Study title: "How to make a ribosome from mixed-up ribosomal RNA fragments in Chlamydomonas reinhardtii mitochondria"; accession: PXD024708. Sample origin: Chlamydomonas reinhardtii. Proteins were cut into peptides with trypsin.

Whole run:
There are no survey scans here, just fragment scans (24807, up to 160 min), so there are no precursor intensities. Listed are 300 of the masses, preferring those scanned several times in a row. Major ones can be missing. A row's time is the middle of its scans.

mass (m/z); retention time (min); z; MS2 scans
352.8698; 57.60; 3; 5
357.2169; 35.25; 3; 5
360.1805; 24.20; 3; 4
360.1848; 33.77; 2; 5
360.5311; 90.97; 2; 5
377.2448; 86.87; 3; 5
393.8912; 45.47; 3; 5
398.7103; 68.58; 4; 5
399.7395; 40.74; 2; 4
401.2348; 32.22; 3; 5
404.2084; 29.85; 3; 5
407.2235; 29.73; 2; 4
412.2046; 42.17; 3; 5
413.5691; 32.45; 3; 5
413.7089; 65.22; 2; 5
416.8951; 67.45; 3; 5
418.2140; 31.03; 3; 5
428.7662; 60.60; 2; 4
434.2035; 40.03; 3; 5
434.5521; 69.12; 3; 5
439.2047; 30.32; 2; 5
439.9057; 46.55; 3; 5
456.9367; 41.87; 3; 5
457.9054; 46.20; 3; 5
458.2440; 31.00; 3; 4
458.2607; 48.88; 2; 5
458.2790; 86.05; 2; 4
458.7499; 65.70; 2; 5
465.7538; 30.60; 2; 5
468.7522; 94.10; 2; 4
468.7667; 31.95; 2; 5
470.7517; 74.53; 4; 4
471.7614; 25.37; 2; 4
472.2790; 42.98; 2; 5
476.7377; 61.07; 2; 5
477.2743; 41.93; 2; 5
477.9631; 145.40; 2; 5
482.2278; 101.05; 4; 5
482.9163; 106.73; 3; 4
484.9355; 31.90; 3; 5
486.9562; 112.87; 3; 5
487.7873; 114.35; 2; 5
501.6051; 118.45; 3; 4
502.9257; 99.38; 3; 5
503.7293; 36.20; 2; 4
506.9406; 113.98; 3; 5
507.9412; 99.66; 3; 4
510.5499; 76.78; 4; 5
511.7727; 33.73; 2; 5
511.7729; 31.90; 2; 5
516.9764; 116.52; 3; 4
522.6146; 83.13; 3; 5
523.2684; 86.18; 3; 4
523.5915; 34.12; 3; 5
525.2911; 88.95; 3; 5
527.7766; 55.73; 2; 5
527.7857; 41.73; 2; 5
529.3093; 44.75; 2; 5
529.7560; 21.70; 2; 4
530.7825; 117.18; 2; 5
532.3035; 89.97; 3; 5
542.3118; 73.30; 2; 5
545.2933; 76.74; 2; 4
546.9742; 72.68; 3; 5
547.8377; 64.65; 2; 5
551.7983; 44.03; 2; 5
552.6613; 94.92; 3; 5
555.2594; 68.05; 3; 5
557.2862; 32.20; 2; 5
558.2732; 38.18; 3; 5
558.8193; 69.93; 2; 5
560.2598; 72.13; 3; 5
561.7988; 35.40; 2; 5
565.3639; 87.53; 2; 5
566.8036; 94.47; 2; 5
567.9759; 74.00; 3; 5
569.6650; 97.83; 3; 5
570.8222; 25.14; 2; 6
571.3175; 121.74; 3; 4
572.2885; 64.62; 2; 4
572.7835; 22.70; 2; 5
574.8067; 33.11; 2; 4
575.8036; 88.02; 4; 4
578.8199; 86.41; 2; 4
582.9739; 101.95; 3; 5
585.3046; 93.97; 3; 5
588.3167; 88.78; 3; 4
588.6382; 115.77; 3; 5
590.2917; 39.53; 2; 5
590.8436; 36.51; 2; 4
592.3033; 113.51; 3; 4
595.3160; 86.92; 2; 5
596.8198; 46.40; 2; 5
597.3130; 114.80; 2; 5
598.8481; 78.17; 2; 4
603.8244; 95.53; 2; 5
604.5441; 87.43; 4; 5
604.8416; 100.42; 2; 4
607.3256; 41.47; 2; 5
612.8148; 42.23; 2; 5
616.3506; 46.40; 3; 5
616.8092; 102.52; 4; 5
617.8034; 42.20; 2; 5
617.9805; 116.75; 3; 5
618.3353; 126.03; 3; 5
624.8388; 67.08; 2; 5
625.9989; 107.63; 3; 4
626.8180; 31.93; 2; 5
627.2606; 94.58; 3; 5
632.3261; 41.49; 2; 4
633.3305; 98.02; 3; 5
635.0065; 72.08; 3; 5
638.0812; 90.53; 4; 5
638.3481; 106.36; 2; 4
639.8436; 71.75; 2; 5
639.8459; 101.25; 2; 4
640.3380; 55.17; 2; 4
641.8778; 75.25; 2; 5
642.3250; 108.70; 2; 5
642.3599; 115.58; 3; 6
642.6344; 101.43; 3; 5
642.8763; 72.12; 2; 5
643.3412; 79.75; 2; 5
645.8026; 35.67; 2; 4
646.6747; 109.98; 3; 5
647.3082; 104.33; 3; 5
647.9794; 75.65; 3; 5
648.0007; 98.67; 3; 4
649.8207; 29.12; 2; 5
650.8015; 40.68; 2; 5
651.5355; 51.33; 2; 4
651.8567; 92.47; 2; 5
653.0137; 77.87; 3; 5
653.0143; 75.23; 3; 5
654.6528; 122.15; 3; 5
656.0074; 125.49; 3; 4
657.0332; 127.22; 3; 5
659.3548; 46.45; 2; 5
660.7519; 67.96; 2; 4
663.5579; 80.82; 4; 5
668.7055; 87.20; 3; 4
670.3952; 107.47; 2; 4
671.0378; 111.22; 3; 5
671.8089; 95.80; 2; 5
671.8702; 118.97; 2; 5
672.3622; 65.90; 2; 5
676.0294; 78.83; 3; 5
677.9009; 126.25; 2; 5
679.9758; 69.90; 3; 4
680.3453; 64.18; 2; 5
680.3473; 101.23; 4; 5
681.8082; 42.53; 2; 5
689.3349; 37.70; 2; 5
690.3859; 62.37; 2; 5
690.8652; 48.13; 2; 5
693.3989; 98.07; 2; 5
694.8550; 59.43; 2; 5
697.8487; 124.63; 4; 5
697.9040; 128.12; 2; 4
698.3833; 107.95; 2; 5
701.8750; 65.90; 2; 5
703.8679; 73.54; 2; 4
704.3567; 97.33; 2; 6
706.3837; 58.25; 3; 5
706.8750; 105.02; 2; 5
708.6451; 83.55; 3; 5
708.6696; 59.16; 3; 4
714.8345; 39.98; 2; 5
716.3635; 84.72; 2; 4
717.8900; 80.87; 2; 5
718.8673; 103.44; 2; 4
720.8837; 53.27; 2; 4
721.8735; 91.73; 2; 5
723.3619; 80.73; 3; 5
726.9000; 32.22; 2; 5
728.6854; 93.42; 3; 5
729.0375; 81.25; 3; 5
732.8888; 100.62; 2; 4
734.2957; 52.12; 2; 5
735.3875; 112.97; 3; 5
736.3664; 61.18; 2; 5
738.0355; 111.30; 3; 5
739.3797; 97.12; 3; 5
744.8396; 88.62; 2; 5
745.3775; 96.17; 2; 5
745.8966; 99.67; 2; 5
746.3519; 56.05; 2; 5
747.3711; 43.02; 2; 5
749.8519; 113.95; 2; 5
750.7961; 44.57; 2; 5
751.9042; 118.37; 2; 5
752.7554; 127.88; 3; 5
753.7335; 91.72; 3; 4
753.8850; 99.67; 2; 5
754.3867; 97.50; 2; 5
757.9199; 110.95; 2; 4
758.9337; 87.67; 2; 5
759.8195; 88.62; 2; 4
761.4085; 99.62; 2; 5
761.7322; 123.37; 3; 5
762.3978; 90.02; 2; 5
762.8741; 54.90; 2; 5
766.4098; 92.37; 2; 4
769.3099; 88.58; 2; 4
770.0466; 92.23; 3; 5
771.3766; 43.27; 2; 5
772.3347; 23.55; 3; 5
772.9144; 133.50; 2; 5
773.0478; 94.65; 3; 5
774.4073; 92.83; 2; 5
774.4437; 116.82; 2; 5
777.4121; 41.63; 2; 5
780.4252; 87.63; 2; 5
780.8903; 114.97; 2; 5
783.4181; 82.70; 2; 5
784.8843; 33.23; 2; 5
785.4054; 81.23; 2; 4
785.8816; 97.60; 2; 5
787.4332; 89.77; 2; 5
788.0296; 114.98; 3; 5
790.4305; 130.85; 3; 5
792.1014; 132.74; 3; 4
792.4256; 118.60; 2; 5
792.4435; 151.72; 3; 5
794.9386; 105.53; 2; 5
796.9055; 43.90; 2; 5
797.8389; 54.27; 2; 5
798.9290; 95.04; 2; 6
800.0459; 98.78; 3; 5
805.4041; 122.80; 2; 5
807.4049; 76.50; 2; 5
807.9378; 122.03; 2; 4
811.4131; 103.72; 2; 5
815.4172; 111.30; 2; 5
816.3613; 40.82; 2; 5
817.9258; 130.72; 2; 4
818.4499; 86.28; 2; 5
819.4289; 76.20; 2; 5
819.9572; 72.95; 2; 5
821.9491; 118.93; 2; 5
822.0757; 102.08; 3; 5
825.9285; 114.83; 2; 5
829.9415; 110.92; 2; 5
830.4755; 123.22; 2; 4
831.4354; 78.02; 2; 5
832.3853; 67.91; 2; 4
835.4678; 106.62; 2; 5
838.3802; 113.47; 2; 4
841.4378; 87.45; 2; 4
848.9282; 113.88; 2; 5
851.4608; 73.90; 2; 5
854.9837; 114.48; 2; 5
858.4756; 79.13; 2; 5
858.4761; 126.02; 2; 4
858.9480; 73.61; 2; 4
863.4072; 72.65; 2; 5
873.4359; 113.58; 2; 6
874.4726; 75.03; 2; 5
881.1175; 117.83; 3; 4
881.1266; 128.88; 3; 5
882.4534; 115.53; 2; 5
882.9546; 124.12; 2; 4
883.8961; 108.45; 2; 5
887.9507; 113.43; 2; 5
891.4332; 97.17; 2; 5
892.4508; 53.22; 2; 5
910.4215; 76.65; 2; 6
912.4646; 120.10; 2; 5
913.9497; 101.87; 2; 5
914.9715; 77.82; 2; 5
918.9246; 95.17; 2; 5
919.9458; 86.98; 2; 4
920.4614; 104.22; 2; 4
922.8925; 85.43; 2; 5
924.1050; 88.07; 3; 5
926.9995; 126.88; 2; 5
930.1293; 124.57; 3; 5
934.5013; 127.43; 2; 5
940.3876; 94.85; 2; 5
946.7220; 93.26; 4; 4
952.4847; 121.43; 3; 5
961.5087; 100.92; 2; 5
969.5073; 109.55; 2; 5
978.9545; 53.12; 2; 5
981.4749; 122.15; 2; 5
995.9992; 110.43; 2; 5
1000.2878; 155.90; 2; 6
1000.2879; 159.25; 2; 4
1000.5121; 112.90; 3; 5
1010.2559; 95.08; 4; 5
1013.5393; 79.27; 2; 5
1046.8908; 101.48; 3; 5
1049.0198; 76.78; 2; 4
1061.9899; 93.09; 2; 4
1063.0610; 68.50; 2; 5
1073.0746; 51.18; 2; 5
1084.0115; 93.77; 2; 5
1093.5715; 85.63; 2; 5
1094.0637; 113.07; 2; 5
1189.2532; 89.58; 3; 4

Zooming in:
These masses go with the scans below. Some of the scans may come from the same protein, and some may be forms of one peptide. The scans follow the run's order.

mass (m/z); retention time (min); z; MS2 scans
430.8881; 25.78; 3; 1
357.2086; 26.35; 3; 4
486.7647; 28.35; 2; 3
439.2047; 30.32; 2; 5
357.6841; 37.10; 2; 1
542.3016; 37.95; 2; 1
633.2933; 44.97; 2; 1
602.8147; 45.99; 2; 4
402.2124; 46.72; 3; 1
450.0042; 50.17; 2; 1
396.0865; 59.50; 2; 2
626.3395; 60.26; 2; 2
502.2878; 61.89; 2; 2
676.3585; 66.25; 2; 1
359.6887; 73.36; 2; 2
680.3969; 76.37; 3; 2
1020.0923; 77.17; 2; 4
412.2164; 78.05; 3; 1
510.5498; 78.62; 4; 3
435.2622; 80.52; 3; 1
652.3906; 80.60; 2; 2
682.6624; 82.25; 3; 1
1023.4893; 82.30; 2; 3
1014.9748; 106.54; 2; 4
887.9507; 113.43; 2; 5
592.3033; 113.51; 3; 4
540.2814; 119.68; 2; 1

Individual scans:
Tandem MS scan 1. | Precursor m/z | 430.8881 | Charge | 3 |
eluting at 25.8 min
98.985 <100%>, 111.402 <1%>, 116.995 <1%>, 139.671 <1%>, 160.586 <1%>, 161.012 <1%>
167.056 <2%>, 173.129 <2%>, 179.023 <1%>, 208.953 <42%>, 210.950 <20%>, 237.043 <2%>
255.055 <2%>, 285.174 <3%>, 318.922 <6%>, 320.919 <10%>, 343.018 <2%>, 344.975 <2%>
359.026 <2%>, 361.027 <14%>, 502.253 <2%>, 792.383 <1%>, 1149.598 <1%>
Fragment assignments: no ion series assigned
Matches: unassigned

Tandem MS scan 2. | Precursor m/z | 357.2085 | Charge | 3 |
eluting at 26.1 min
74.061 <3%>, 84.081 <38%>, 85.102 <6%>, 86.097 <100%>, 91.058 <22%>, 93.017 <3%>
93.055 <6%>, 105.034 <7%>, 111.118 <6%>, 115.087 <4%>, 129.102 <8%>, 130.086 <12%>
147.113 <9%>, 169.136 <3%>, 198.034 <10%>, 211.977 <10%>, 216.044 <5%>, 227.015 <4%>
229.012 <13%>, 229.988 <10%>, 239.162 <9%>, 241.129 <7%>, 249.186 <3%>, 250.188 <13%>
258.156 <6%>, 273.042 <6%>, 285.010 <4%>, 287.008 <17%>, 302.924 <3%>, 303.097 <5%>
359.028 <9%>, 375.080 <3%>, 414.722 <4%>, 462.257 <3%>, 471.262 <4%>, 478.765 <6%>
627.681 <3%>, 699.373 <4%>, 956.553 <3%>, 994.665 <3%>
Fragment assignments: 147.113 [y1 +K] | 74.061 [y1^2] | 258.156 [y4^2 +RPD] | 699.373 [y6 +PS] | 478.765 [y8^2 +TR] | 462.257 [b8^2] | 129.102 [y1-H2O] | 130.086 [y1-NH3] | 84.081 [K-NH3 immonium] | 86.097 [L/I immonium]
Matches:
- LTRPSRPDK, 55%
Protein: Ribosomal protein L15 (CHLRE_02g091100v5, A0A2K3E189), if the peptide is right

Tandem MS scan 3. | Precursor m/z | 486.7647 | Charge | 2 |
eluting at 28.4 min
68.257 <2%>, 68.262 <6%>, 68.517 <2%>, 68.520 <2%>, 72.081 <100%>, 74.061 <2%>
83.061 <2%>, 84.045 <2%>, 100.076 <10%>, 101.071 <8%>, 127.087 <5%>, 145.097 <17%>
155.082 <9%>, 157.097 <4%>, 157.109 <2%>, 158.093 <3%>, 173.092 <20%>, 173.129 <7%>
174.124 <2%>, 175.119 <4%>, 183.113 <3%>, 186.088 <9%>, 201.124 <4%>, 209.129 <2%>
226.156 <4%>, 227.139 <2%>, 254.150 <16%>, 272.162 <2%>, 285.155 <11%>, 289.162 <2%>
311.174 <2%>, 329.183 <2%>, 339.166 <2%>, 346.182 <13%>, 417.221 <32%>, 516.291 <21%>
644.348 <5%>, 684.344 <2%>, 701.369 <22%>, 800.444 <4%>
Fragment assignments: 175.119 [y1 +R] | 289.162 [y3 +GG] | 346.182 [y4 +G] | 417.221 [y5 +A] | 516.291 [y6 +V] | 644.348 [y7 +Q] | 701.369 [y8 +G] | 800.444 [y9 +V] | 173.092 [b2 +AT] | 272.162 [b3 +V] | 329.183 [b4 +G] | 157.109 [y1-H2O] | 158.093 [y1-NH3] | 684.344 [y8-NH3] | 155.082 [b2-H2O] | 254.150 [b3-H2O] | 311.174 [b4-H2O] | 145.097 [a2] | 157.097 [VG internal] | 173.129 [TV-CO internal] | 183.113 [TV-H2O internal] | 186.088 [GQ internal] | 201.124 [TV internal] | 285.155 [VGQ internal] | 72.081 [V immonium] | 74.061 [T immonium] | 84.045 [Q-NH3 immonium] | 101.071 [Q immonium]
Matches:
- ATVGQVAGGGR, 99%
Protein: Uncharacterized protein (CHLRE_12g535851v5, A0A2K3D552)

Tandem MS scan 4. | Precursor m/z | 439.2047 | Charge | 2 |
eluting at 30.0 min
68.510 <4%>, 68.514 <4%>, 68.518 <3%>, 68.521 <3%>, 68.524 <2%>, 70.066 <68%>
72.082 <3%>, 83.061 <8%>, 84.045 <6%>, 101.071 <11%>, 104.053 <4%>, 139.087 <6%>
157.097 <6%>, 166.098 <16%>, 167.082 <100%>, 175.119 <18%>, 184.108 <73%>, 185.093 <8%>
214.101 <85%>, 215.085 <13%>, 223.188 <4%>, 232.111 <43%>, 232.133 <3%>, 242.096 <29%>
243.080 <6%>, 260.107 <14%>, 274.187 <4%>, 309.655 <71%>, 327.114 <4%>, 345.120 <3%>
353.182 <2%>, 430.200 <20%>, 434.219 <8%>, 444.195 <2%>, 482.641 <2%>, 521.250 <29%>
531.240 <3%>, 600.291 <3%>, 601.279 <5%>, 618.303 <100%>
Fragment assignments: 175.119 [y1 +R] | 274.187 [y2 +V] | 434.219 [y3 +C(cam)] | 521.250 [y4 +S] | 618.303 [y5 +P] | 309.655 [y5^2] | 260.107 [b2 +QM] | 444.195 [b4 +PS] | 600.291 [y5-H2O] | 601.279 [y5-NH3] | 242.096 [b2-H2O] | 243.080 [b2-NH3] | 101.071 [a1] | 232.111 [a2] | 430.200 [precursor-H2O^2] | 157.097 [PS-CO internal] | 167.082 [PS-H2O internal] | 185.093 [PS internal] | 327.114 [PSC(cam)-H2O internal] | 345.120 [PSC(cam) internal] | 70.066 [P immonium] | 72.082 [V immonium] | 84.045 [Q-NH3 immonium] | 104.053 [M immonium]
Matches:
- QMPSC(cam)VR, 99%
Protein: Ribosomal protein L15 (CHLRE_02g091100v5, A0A2K3E189)

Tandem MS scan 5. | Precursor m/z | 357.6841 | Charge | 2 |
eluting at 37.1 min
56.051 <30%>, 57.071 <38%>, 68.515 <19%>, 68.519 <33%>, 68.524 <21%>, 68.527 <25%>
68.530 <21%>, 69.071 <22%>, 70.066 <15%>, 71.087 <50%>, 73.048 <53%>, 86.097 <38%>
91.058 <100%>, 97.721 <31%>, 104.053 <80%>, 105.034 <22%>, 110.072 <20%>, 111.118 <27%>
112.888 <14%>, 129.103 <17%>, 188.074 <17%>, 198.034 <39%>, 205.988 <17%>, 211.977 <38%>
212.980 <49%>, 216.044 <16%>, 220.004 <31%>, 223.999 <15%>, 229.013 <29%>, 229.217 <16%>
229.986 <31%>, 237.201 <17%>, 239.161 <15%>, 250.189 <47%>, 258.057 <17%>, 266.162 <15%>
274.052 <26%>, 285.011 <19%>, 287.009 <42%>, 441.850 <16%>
Fragment assignments: no ion series assigned
Matches: unidentified

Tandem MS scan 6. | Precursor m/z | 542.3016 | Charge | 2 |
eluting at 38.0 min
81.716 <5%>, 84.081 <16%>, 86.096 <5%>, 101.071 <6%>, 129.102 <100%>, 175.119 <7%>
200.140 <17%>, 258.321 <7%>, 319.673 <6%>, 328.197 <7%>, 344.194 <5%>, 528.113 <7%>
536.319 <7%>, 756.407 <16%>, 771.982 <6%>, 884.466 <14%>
Fragment assignments: 175.119 [y1 +R] | 536.319 [y4 +VVY] | 756.407 [y6 +GY] | 884.466 [y7 +Q] | 200.140 [b2 +AK] | 328.197 [b3 +Q] | 84.081 [K-NH3 immonium] | 101.071 [Q immonium]
Matches:
- AKQGYVVYR, 99%
Protein: Ribosomal protein L15 (CHLRE_02g091100v5, A0A2K3E189)

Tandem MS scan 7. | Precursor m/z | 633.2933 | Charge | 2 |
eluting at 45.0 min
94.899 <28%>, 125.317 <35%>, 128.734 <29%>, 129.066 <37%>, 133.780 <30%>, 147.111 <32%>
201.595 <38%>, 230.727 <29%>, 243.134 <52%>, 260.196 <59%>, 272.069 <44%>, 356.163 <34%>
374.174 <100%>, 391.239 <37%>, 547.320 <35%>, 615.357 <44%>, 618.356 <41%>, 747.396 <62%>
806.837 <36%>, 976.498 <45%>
Fragment assignments: 547.320 [y5] | 618.356 [y6 +A] | 747.396 [y7 +E] | 976.498 [y10 +AGT] | 272.069 [b2-H2O]
Matches:
- EC(cam)AGTEASLTAR, 90%
Protein: NADH:ubiquinone oxidoreductase B8 subunit (CHLRE_16g679500v5, Q6V9A9)

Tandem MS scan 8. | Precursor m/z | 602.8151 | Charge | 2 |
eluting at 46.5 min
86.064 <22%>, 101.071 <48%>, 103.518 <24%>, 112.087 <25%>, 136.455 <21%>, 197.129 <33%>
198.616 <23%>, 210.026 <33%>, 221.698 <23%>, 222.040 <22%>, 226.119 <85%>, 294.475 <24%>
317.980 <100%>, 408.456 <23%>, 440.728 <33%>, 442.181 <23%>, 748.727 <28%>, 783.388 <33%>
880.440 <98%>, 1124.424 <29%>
Fragment assignments: 783.388 [y6] | 880.440 [y7 +P] | 440.728 [y7^2] | 197.129 [b2 +VP] | 101.071 [Q immonium] | 112.087 [R-NH3 immonium]
Matches:
- VPQPPHYNPR, 90%
Protein: Mitochondrial ribosomal protein S16 (CHLRE_10g429550v5, A0A2K3D9S4)

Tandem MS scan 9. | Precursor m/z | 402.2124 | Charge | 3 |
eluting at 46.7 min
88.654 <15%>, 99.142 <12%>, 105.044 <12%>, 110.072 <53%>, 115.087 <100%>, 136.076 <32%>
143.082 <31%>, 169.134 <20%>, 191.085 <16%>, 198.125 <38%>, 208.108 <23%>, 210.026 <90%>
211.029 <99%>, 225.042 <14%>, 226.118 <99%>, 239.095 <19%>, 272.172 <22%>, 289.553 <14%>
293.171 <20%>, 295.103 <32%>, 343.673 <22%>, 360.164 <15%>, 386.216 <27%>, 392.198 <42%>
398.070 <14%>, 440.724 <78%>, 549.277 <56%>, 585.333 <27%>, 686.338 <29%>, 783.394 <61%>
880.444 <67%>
Same neutral mass as scan 8, in a different charge state and at about the same time. The peaks in common include that scan's y6, y7 and y7^2.
Fragment assignments: 272.172 [y2 +PR] | 386.216 [y3 +N] | 549.277 [y4 +Y] | 686.338 [y5 +H] | 343.673 [y5^2] | 783.394 [y6 +P] | 392.198 [y6^2] | 880.444 [y7 +P] | 440.724 [y7^2] | 169.134 [a2] | 198.125 [PQ-CO internal] | 226.118 [PQ internal] | 110.072 [H immonium] | 136.076 [Y immonium]
Matches:
- VPQPPHYNPR, 99%
Protein: Mitochondrial ribosomal protein S16 (CHLRE_10g429550v5, A0A2K3D9S4)

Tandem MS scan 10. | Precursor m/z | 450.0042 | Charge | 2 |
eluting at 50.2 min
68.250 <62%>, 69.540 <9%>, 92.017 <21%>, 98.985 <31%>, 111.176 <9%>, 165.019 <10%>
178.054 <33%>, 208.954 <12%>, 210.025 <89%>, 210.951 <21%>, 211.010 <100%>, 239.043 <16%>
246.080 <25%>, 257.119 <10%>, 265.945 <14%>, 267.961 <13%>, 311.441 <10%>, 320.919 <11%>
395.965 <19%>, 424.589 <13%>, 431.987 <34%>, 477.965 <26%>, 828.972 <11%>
Fragment assignments: no ion series assigned
Matches: unknown

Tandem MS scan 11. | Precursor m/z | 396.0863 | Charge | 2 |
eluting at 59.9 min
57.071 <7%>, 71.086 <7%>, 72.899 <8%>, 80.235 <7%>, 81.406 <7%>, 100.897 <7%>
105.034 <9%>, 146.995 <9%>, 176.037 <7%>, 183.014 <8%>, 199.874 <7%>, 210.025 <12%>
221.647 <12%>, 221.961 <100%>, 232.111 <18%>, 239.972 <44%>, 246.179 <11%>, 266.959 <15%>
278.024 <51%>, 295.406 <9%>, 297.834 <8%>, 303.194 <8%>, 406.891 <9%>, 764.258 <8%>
Fragment assignments: no ion series assigned
Matches: no peptide assigned

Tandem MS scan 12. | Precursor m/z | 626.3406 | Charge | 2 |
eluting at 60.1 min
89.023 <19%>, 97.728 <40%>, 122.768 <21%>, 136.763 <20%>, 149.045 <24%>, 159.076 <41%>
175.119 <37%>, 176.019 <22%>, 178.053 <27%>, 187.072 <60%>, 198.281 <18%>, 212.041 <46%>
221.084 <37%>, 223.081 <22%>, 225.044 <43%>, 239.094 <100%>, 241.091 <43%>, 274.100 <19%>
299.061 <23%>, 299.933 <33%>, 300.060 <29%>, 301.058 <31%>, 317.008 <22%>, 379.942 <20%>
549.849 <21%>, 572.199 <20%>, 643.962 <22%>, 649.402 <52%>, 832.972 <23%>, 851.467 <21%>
Fragment assignments: no ion series assigned
Matches: unassigned

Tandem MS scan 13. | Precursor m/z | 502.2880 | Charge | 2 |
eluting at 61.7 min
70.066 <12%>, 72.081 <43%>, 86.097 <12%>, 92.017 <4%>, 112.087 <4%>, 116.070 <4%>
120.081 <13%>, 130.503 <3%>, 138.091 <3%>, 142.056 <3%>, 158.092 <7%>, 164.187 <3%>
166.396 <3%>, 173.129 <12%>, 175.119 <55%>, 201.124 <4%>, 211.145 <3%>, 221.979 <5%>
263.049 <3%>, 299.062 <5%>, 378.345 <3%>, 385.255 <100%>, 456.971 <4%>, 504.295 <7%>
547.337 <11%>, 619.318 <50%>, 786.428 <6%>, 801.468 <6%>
Fragment assignments: 175.119 [y1 +R] | 385.255 [y3 +PI] | 201.124 [b2 +VT] | 504.295 [b4 +FR] | 619.318 [b5 +D] | 158.092 [y1-NH3] | 786.428 [y6-NH3] | 173.129 [a2] | 211.145 [PI internal] | 70.066 [P immonium] | 72.081 [V immonium] | 86.097 [L/I immonium] | 112.087 [R-NH3 immonium] | 120.081 [F immonium]
Matches:
- VTFRDPIR, 90%
Protein: Uncharacterized protein (CHLRE_12g535851v5, A0A2K3D552)

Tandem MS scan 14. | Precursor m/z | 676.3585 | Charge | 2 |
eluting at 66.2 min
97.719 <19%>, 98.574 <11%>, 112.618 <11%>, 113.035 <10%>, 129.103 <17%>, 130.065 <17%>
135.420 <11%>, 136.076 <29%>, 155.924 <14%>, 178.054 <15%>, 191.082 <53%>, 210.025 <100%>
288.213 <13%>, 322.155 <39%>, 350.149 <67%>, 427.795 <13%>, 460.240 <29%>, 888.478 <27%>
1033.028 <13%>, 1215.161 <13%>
Fragment assignments: 460.240 [y4] | 888.478 [y9] | 350.149 [b2 +YW] | 129.103 [y1-H2O] | 322.155 [a2] | 136.076 [Y immonium]
Matches:
- YWLTAGAKPTDK isolated at M+1, 85%
Protein: Mitochondrial ribosomal protein S16 (CHLRE_10g429550v5, A0A2K3D9S4)

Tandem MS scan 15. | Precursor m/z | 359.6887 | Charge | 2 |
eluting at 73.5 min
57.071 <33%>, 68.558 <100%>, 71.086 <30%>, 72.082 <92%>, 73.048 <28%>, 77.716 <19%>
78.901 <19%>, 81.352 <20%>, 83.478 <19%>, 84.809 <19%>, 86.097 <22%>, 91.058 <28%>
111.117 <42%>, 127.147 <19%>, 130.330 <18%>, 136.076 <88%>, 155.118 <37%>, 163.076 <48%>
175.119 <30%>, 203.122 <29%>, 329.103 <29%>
Fragment assignments: no ion series assigned
Matches: no peptide assigned

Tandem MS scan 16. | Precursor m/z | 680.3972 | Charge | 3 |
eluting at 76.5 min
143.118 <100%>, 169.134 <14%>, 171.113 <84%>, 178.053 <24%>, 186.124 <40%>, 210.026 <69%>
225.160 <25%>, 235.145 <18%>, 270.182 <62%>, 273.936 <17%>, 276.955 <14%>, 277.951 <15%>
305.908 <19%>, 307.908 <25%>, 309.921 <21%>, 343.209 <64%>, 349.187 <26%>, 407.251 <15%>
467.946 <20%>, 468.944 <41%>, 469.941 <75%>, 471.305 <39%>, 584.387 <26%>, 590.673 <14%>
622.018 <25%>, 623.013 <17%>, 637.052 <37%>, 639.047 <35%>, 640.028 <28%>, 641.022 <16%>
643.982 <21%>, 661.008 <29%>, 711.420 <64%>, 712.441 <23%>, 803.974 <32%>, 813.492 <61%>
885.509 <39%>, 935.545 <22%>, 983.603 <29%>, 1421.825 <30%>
Fragment assignments: 343.209 [y3 +PAR] | 471.305 [y4 +K] | 584.387 [y5 +L] | 712.441 [y6 +Q] | 813.492 [y7 +T] | 407.251 [y7^2] | 983.603 [y9 +GI] | 1421.825 [y13] | 711.420 [y13^2] | 803.974 [y15^2 +GK] | 885.509 [y16^2 +Y] | 590.673 [y16^3] | 171.113 [b2 +GI] | 270.182 [b3 +V] | 143.118 [a2] | 186.124 [GK internal] | 349.187 [YGK internal]
Matches:
- GIVYGKPVNQGITQLKPAR, 99%
Protein: Ribosomal protein L15 (CHLRE_02g091100v5, A0A2K3E189)

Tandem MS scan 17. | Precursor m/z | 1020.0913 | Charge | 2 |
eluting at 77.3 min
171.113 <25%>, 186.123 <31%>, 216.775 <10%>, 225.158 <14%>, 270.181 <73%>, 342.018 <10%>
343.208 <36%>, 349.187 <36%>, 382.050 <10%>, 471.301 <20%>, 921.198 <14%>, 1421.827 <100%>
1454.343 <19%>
Same neutral mass as scan 16, in a different charge state. Recurring here: that scan's b2, b3, y3, y4 and y13.
Fragment assignments: 343.208 [y3 +PAR] | 471.301 [y4 +K] | 1421.827 [y13] | 171.113 [b2 +GI] | 270.181 [b3 +V] | 186.123 [GK internal] | 349.187 [YGK internal]
Matches:
- GIVYGKPVNQGITQLKPAR, 90%
Protein: Ribosomal protein L15 (CHLRE_02g091100v5, A0A2K3E189)

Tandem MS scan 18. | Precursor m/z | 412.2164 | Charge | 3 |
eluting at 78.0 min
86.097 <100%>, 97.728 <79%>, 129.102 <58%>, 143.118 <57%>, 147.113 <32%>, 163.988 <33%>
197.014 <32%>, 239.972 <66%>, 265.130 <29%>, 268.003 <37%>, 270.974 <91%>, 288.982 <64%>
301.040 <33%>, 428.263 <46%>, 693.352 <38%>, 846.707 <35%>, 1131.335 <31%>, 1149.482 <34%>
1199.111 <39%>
Fragment assignments: no ion series assigned
Matches: none found

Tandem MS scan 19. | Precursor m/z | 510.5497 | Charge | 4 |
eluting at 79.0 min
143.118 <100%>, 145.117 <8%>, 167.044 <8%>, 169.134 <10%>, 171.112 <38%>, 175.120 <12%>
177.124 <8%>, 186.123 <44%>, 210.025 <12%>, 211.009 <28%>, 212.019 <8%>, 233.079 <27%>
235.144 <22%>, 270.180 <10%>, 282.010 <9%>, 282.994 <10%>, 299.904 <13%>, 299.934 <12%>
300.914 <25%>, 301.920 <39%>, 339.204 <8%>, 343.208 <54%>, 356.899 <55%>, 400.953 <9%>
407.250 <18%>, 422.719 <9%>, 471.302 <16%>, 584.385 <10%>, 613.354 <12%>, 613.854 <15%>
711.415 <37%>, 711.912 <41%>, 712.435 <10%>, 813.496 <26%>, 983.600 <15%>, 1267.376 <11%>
Same neutral mass as scan 16, in a different charge state, but 2 min later. Shared peaks include that scan's b3, y3, y4, y5, y7, y7^2, y9 and y13^2.
Fragment assignments: 175.120 [y1 +R] | 343.208 [y3 +PA] | 471.302 [y4 +K] | 584.385 [y5 +L] | 813.496 [y7 +TQ] | 407.250 [y7^2] | 983.600 [y9 +GI] | 613.354 [y11^2 +NQ] | 711.415 [y13^2 +PV] | 171.112 [b2 +GI] | 270.180 [b3 +V] | 613.854 [b12^2] | 143.118 [a2] | 186.123 [GK internal] | 711.912 [y13^2+i]
Matches:
- GIVYGKPVNQGITQLKPAR, 99%
Protein: Ribosomal protein L15 (CHLRE_02g091100v5, A0A2K3E189)

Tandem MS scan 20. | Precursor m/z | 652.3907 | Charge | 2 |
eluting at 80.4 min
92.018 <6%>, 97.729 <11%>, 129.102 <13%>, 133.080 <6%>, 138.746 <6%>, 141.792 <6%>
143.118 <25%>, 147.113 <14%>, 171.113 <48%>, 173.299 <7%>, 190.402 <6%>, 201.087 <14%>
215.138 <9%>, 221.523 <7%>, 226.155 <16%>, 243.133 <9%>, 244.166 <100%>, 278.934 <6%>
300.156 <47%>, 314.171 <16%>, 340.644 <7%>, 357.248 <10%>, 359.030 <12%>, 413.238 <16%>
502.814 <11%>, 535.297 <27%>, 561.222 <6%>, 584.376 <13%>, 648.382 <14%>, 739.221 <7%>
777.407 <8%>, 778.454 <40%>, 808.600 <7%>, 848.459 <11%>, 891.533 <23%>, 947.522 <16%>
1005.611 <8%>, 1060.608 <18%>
Fragment assignments: 147.113 [y1 +K] | 244.166 [y2 +P] | 357.248 [y3 +L] | 584.376 [y6 +AGV] | 778.454 [y8 +GH] | 891.533 [y9 +L] | 502.814 [y10^2 +L] | 171.113 [b2 +VA] | 300.156 [b3 +E] | 413.238 [b4 +L] | 848.459 [b9] | 947.522 [b10 +V] | 1060.608 [b11 +L] | 129.102 [y1-H2O] | 226.155 [y2-H2O] | 143.118 [a2] | 201.087 [AE internal] | 215.138 [EL-CO internal] | 243.133 [EL internal] | 314.171 [AEL internal]
Matches:
- VAELLGHAGVLPK, 99%
Protein: Mitochondrial ribosomal protein S16 (CHLRE_10g429550v5, A0A2K3D9S4)

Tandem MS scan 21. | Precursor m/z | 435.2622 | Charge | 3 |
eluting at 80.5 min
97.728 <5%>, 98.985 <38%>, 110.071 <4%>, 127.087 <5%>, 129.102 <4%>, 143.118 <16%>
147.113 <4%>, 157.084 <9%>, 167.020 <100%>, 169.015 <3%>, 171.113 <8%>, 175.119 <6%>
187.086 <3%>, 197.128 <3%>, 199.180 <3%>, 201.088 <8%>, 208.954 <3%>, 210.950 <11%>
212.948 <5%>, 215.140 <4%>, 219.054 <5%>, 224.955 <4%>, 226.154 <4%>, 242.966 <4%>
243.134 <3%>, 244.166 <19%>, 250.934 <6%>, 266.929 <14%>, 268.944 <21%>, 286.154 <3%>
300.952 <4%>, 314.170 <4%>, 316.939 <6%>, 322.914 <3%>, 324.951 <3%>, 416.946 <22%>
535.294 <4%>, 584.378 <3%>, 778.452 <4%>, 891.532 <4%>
The same neutral mass as scan 20, in a different charge state and at about the same time. Shared peaks include that scan's b2, y1, y2, y6, y8 and y9.
Fragment assignments: 147.113 [y1 +K] | 244.166 [y2 +P] | 584.378 [y6] | 778.452 [y8 +GH] | 891.532 [y9 +L] | 171.113 [b2 +VA] | 129.102 [y1-H2O] | 226.154 [y2-H2O] | 143.118 [a2] | 110.071 [H immonium]
Matches:
- VAELLGHAGVLPK, 99%
Protein: Mitochondrial ribosomal protein S16 (CHLRE_10g429550v5, A0A2K3D9S4)

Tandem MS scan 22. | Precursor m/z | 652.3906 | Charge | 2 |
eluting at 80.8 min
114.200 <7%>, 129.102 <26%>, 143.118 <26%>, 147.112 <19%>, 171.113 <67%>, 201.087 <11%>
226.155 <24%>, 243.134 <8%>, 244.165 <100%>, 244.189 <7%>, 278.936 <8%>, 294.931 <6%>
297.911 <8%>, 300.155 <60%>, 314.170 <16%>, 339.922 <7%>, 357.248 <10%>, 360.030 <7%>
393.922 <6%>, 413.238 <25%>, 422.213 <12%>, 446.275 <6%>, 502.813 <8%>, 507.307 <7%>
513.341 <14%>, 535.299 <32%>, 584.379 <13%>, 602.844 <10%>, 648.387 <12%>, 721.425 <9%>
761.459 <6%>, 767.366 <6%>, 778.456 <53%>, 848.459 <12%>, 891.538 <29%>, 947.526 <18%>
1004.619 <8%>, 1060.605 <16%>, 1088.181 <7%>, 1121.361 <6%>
Same precursor as scan 20 and at about the same time. Shared peaks include that scan's b11, y1, y2, y3, y6, y8, y9 and y10^2.
Fragment assignments: 147.112 [y1 +K] | 244.165 [y2 +P] | 357.248 [y3 +L] | 513.341 [y5 +GV] | 584.379 [y6 +A] | 721.425 [y7 +H] | 778.456 [y8 +G] | 891.538 [y9 +L] | 446.275 [y9^2] | 1004.619 [y10 +L] | 502.813 [y10^2] | 602.844 [y12^2 +AE] | 171.113 [b2 +VA] | 300.155 [b3 +E] | 413.238 [b4 +L] | 848.459 [b9] | 947.526 [b10 +V] | 1060.605 [b11 +L] | 129.102 [y1-H2O] | 226.155 [y2-H2O] | 143.118 [a2] | 201.087 [AE internal] | 243.134 [EL internal] | 314.170 [AEL internal]
Matches:
- VAELLGHAGVLPK, 99%
Protein: Mitochondrial ribosomal protein S16 (CHLRE_10g429550v5, A0A2K3D9S4)

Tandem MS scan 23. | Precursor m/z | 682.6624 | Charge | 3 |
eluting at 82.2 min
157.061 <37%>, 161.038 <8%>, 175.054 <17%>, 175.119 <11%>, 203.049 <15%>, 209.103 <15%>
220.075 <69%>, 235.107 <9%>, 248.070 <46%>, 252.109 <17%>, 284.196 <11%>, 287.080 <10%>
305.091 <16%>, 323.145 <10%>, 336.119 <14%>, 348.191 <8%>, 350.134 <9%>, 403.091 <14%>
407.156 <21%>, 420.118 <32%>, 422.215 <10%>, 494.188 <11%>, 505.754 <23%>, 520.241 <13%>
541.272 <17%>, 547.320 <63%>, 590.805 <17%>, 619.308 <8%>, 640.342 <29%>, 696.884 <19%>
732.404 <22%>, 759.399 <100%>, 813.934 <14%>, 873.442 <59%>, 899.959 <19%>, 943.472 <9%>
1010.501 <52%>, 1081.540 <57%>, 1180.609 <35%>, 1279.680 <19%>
Fragment assignments: 175.119 [y1 +R] | 547.320 [y5] | 759.399 [y7 +PD] | 873.442 [y8 +N] | 1010.501 [y9 +H] | 505.754 [y9^2] | 1081.540 [y10 +A] | 541.272 [y10^2] | 1180.609 [y11 +V] | 590.805 [y11^2] | 1279.680 [y12 +V] | 640.342 [y12^2] | 696.884 [y13^2 +I] | 732.404 [y14^2 +A] | 813.934 [y15^2 +Y] | 899.959 [y17^2 +GD] | 943.472 [y18^2 +S] | 248.070 [b2 +C(cam)S] | 305.091 [b3 +G] | 420.118 [b4 +D] | 287.080 [b3-H2O] | 220.075 [a2] | 209.103 [AH internal] | 235.107 [YA internal] | 252.109 [HN internal] | 284.196 [AIV internal] | 323.145 [AHN internal] | 336.119 [GDY internal] | 348.191 [YAI internal] | 350.134 [DYA internal] | 407.156 [GDYA internal] | 422.215 [VAHN internal]
Matches:
- C(cam)SGDYAIVVAHNPDTGITR, 99%
Protein: Uncharacterized protein (CHLRE_12g535851v5, A0A2K3D552)

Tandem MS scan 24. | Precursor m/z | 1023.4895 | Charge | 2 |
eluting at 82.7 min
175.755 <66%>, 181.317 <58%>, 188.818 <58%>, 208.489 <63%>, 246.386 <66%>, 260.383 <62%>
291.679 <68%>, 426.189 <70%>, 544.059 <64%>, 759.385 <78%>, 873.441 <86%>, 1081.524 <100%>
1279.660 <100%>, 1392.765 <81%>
The same neutral mass as scan 23, in a different charge state and at about the same time. Shared peaks include that scan's y7, y8, y10 and y12.
Fragment assignments: 759.385 [y7] | 873.441 [y8 +N] | 1081.524 [y10 +AH] | 1279.660 [y12 +VV] | 1392.765 [y13 +I]
Matches:
- C(cam)SGDYAIVVAHNPDTGITR, 90%
Protein: Uncharacterized protein (CHLRE_12g535851v5, A0A2K3D552)

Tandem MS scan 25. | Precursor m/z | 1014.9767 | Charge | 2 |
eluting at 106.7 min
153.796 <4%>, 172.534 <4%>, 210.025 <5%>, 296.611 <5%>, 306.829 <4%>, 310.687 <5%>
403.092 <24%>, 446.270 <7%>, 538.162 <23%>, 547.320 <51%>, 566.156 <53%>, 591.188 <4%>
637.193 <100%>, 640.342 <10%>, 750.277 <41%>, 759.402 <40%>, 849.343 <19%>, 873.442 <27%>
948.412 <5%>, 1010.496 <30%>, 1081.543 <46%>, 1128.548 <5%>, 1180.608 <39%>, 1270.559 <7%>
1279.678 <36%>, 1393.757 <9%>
Against scan 24, the neutral mass is about 17.03 Da lighter. Shared peaks include that scan's y7, y8, y10 and y12.
Fragment assignments: 446.270 [y4] | 547.320 [y5 +T] | 759.402 [y7 +PD] | 873.442 [y8 +N] | 1010.496 [y9 +H] | 1081.543 [y10 +A] | 1180.608 [y11 +V] | 1279.678 [y12 +V] | 640.342 [y12^2] | 403.092 [b4] | 566.156 [b5 +Y] | 637.193 [b6 +A] | 750.277 [b7 +I] | 849.343 [b8 +V] | 948.412 [b9 +V] | 1270.559 [b12 +AHN] | 538.162 [a5]
Matches:
- C(pyrocam)SGDYAIVVAHNPDTGITR, 70%
Protein: Uncharacterized protein (CHLRE_12g535851v5, A0A2K3D552), if the peptide is right

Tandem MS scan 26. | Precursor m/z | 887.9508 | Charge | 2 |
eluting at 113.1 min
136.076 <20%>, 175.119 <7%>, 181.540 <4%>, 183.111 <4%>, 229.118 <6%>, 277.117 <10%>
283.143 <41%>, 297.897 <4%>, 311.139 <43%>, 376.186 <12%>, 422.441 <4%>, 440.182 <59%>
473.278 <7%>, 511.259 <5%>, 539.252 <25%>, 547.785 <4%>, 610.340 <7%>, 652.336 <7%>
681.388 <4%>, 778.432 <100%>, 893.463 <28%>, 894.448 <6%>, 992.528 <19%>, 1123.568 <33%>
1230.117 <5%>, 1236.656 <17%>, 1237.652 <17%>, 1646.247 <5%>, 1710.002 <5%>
Fragment assignments: 175.119 [y1 +R] | 473.278 [y4 +NAI] | 610.340 [y5 +H] | 681.388 [y6 +A] | 778.432 [y7 +P] | 893.463 [y8 +D] | 992.528 [y9 +V] | 1123.568 [y10 +M] | 1236.656 [y11 +I] | 311.139 [b2 +YF] | 440.182 [b3 +E] | 539.252 [b4 +V] | 652.336 [b5 +I] | 283.143 [a2] | 511.259 [a4] | 229.118 [EV internal] | 277.117 [FE internal] | 376.186 [FEV internal] | 136.076 [Y immonium] | 1237.652 [y11+i]
Matches:
- YFEVIMVDPAHNAIR, 99%
Protein: Ribosomal protein L15 (CHLRE_02g091100v5, A0A2K3E189)

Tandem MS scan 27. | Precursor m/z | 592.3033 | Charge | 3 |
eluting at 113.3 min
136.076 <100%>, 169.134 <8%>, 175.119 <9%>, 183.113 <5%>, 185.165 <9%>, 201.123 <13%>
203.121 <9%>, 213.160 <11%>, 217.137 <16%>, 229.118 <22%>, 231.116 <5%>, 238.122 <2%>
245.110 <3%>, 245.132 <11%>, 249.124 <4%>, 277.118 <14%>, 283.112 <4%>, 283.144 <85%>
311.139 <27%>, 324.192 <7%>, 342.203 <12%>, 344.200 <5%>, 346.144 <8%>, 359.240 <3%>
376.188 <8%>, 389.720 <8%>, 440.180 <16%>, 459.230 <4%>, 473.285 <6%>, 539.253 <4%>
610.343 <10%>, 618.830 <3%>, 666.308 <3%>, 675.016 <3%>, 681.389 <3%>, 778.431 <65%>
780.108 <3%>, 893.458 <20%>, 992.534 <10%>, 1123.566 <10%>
The same neutral mass as scan 26, in a different charge state and at about the same time. Shared peaks include scan 26's b4, y1, y4, y5, y7, y8, y9 and y10.
Fragment assignments: 175.119 [y1 +R] | 359.240 [y3 +AI] | 473.285 [y4 +N] | 610.343 [y5 +H] | 778.431 [y7 +PA] | 389.720 [y7^2] | 893.458 [y8 +D] | 992.534 [y9 +V] | 1123.566 [y10 +M] | 618.830 [y11^2 +I] | 311.139 [b2 +YF] | 440.180 [b3 +E] | 539.253 [b4 +V] | 283.144 [a2] | 185.165 [VI-CO internal] | 201.123 [EV-CO internal] | 203.121 [MV-CO internal] | 213.160 [VI internal] | 217.137 [IM-CO internal] | 229.118 [EV internal] | 231.116 [MV internal] | 245.132 [IM internal] | 249.124 [FE-CO internal] | 277.118 [FE internal] | 324.192 [EVI-H2O internal] | 342.203 [EVI internal] | 344.200 [VIM internal] | 346.144 [MVD internal] | 376.188 [FEV internal] | 459.230 [IMVD internal] | 136.076 [Y immonium]
Matches:
- YFEVIMVDPAHNAIR, 99%
Protein: Ribosomal protein L15 (CHLRE_02g091100v5, A0A2K3E189)

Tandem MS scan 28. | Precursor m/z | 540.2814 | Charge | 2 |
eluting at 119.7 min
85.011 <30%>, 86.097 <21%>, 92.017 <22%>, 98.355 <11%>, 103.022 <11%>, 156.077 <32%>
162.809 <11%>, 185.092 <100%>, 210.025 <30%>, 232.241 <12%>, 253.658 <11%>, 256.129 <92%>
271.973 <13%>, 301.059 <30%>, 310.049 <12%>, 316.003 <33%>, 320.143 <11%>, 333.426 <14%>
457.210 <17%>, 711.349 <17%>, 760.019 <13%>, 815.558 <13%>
Fragment assignments: no ion series assigned
Matches: no peptide assigned

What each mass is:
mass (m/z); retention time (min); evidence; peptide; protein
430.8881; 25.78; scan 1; not assigned; -
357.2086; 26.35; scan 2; LTRPSRPDK (uncertain); Ribosomal protein L15 (A0A2K3E189), if the peptide is right
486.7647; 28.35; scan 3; ATVGQVAGGGR; Uncharacterized protein (A0A2K3D552)
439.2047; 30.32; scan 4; QMPSC(cam)VR; Ribosomal protein L15 (A0A2K3E189)
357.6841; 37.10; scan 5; not assigned; -
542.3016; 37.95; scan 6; AKQGYVVYR; Ribosomal protein L15 (A0A2K3E189)
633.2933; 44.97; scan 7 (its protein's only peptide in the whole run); EC(cam)AGTEASLTAR; NADH:ubiquinone oxidoreductase B8 subunit (Q6V9A9) (rests on one peptide)
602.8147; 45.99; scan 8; VPQPPHYNPR; Mitochondrial ribosomal protein S16 (A0A2K3D9S4)
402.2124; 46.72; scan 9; VPQPPHYNPR; Mitochondrial ribosomal protein S16 (A0A2K3D9S4)
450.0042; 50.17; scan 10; not assigned; -
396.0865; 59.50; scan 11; not assigned; -
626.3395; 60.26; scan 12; not assigned; -
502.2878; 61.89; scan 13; VTFRDPIR; Uncharacterized protein (A0A2K3D552)
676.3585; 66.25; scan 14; YWLTAGAKPTDK isolated at M+1; Mitochondrial ribosomal protein S16 (A0A2K3D9S4)
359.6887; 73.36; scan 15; not assigned; -
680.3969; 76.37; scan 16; GIVYGKPVNQGITQLKPAR; Ribosomal protein L15 (A0A2K3E189)
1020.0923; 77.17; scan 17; GIVYGKPVNQGITQLKPAR; Ribosomal protein L15 (A0A2K3E189)
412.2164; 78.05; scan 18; not assigned; -
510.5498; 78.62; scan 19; GIVYGKPVNQGITQLKPAR; Ribosomal protein L15 (A0A2K3E189)
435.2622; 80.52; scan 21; VAELLGHAGVLPK; Mitochondrial ribosomal protein S16 (A0A2K3D9S4)
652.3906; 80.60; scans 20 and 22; VAELLGHAGVLPK; Mitochondrial ribosomal protein S16 (A0A2K3D9S4)
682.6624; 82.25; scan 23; C(cam)SGDYAIVVAHNPDTGITR; Uncharacterized protein (A0A2K3D552)
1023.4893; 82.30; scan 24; C(cam)SGDYAIVVAHNPDTGITR; Uncharacterized protein (A0A2K3D552)
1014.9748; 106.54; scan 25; C(pyrocam)SGDYAIVVAHNPDTGITR (uncertain); Uncharacterized protein (A0A2K3D552), if the peptide is right
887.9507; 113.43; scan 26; YFEVIMVDPAHNAIR; Ribosomal protein L15 (A0A2K3E189)
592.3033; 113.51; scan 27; YFEVIMVDPAHNAIR; Ribosomal protein L15 (A0A2K3E189)
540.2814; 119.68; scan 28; not assigned; -

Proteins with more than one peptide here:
- Scans 3, 13, 23 and 24: 3 peptides of Uncharacterized protein (CHLRE_12g535851v5, A0A2K3D552). These scans cover residues 89-96, 157-175 and 192-202 of its 287 residues. Scan 25 may belong here too.
- Scans 4, 6, 16, 17, 19, 26 and 27: 4 peptides of Ribosomal protein L15 (CHLRE_02g091100v5, A0A2K3E189). These scans cover residues 60-66, 83-91, 106-124 and 157-171 of its 232 residues. Scan 2 may belong here too.
- Scans 8, 9, 14, 20, 21 and 22: 3 peptides of Mitochondrial ribosomal protein S16 (CHLRE_10g429550v5, A0A2K3D9S4). These scans cover residues 40-74 of its 88 residues.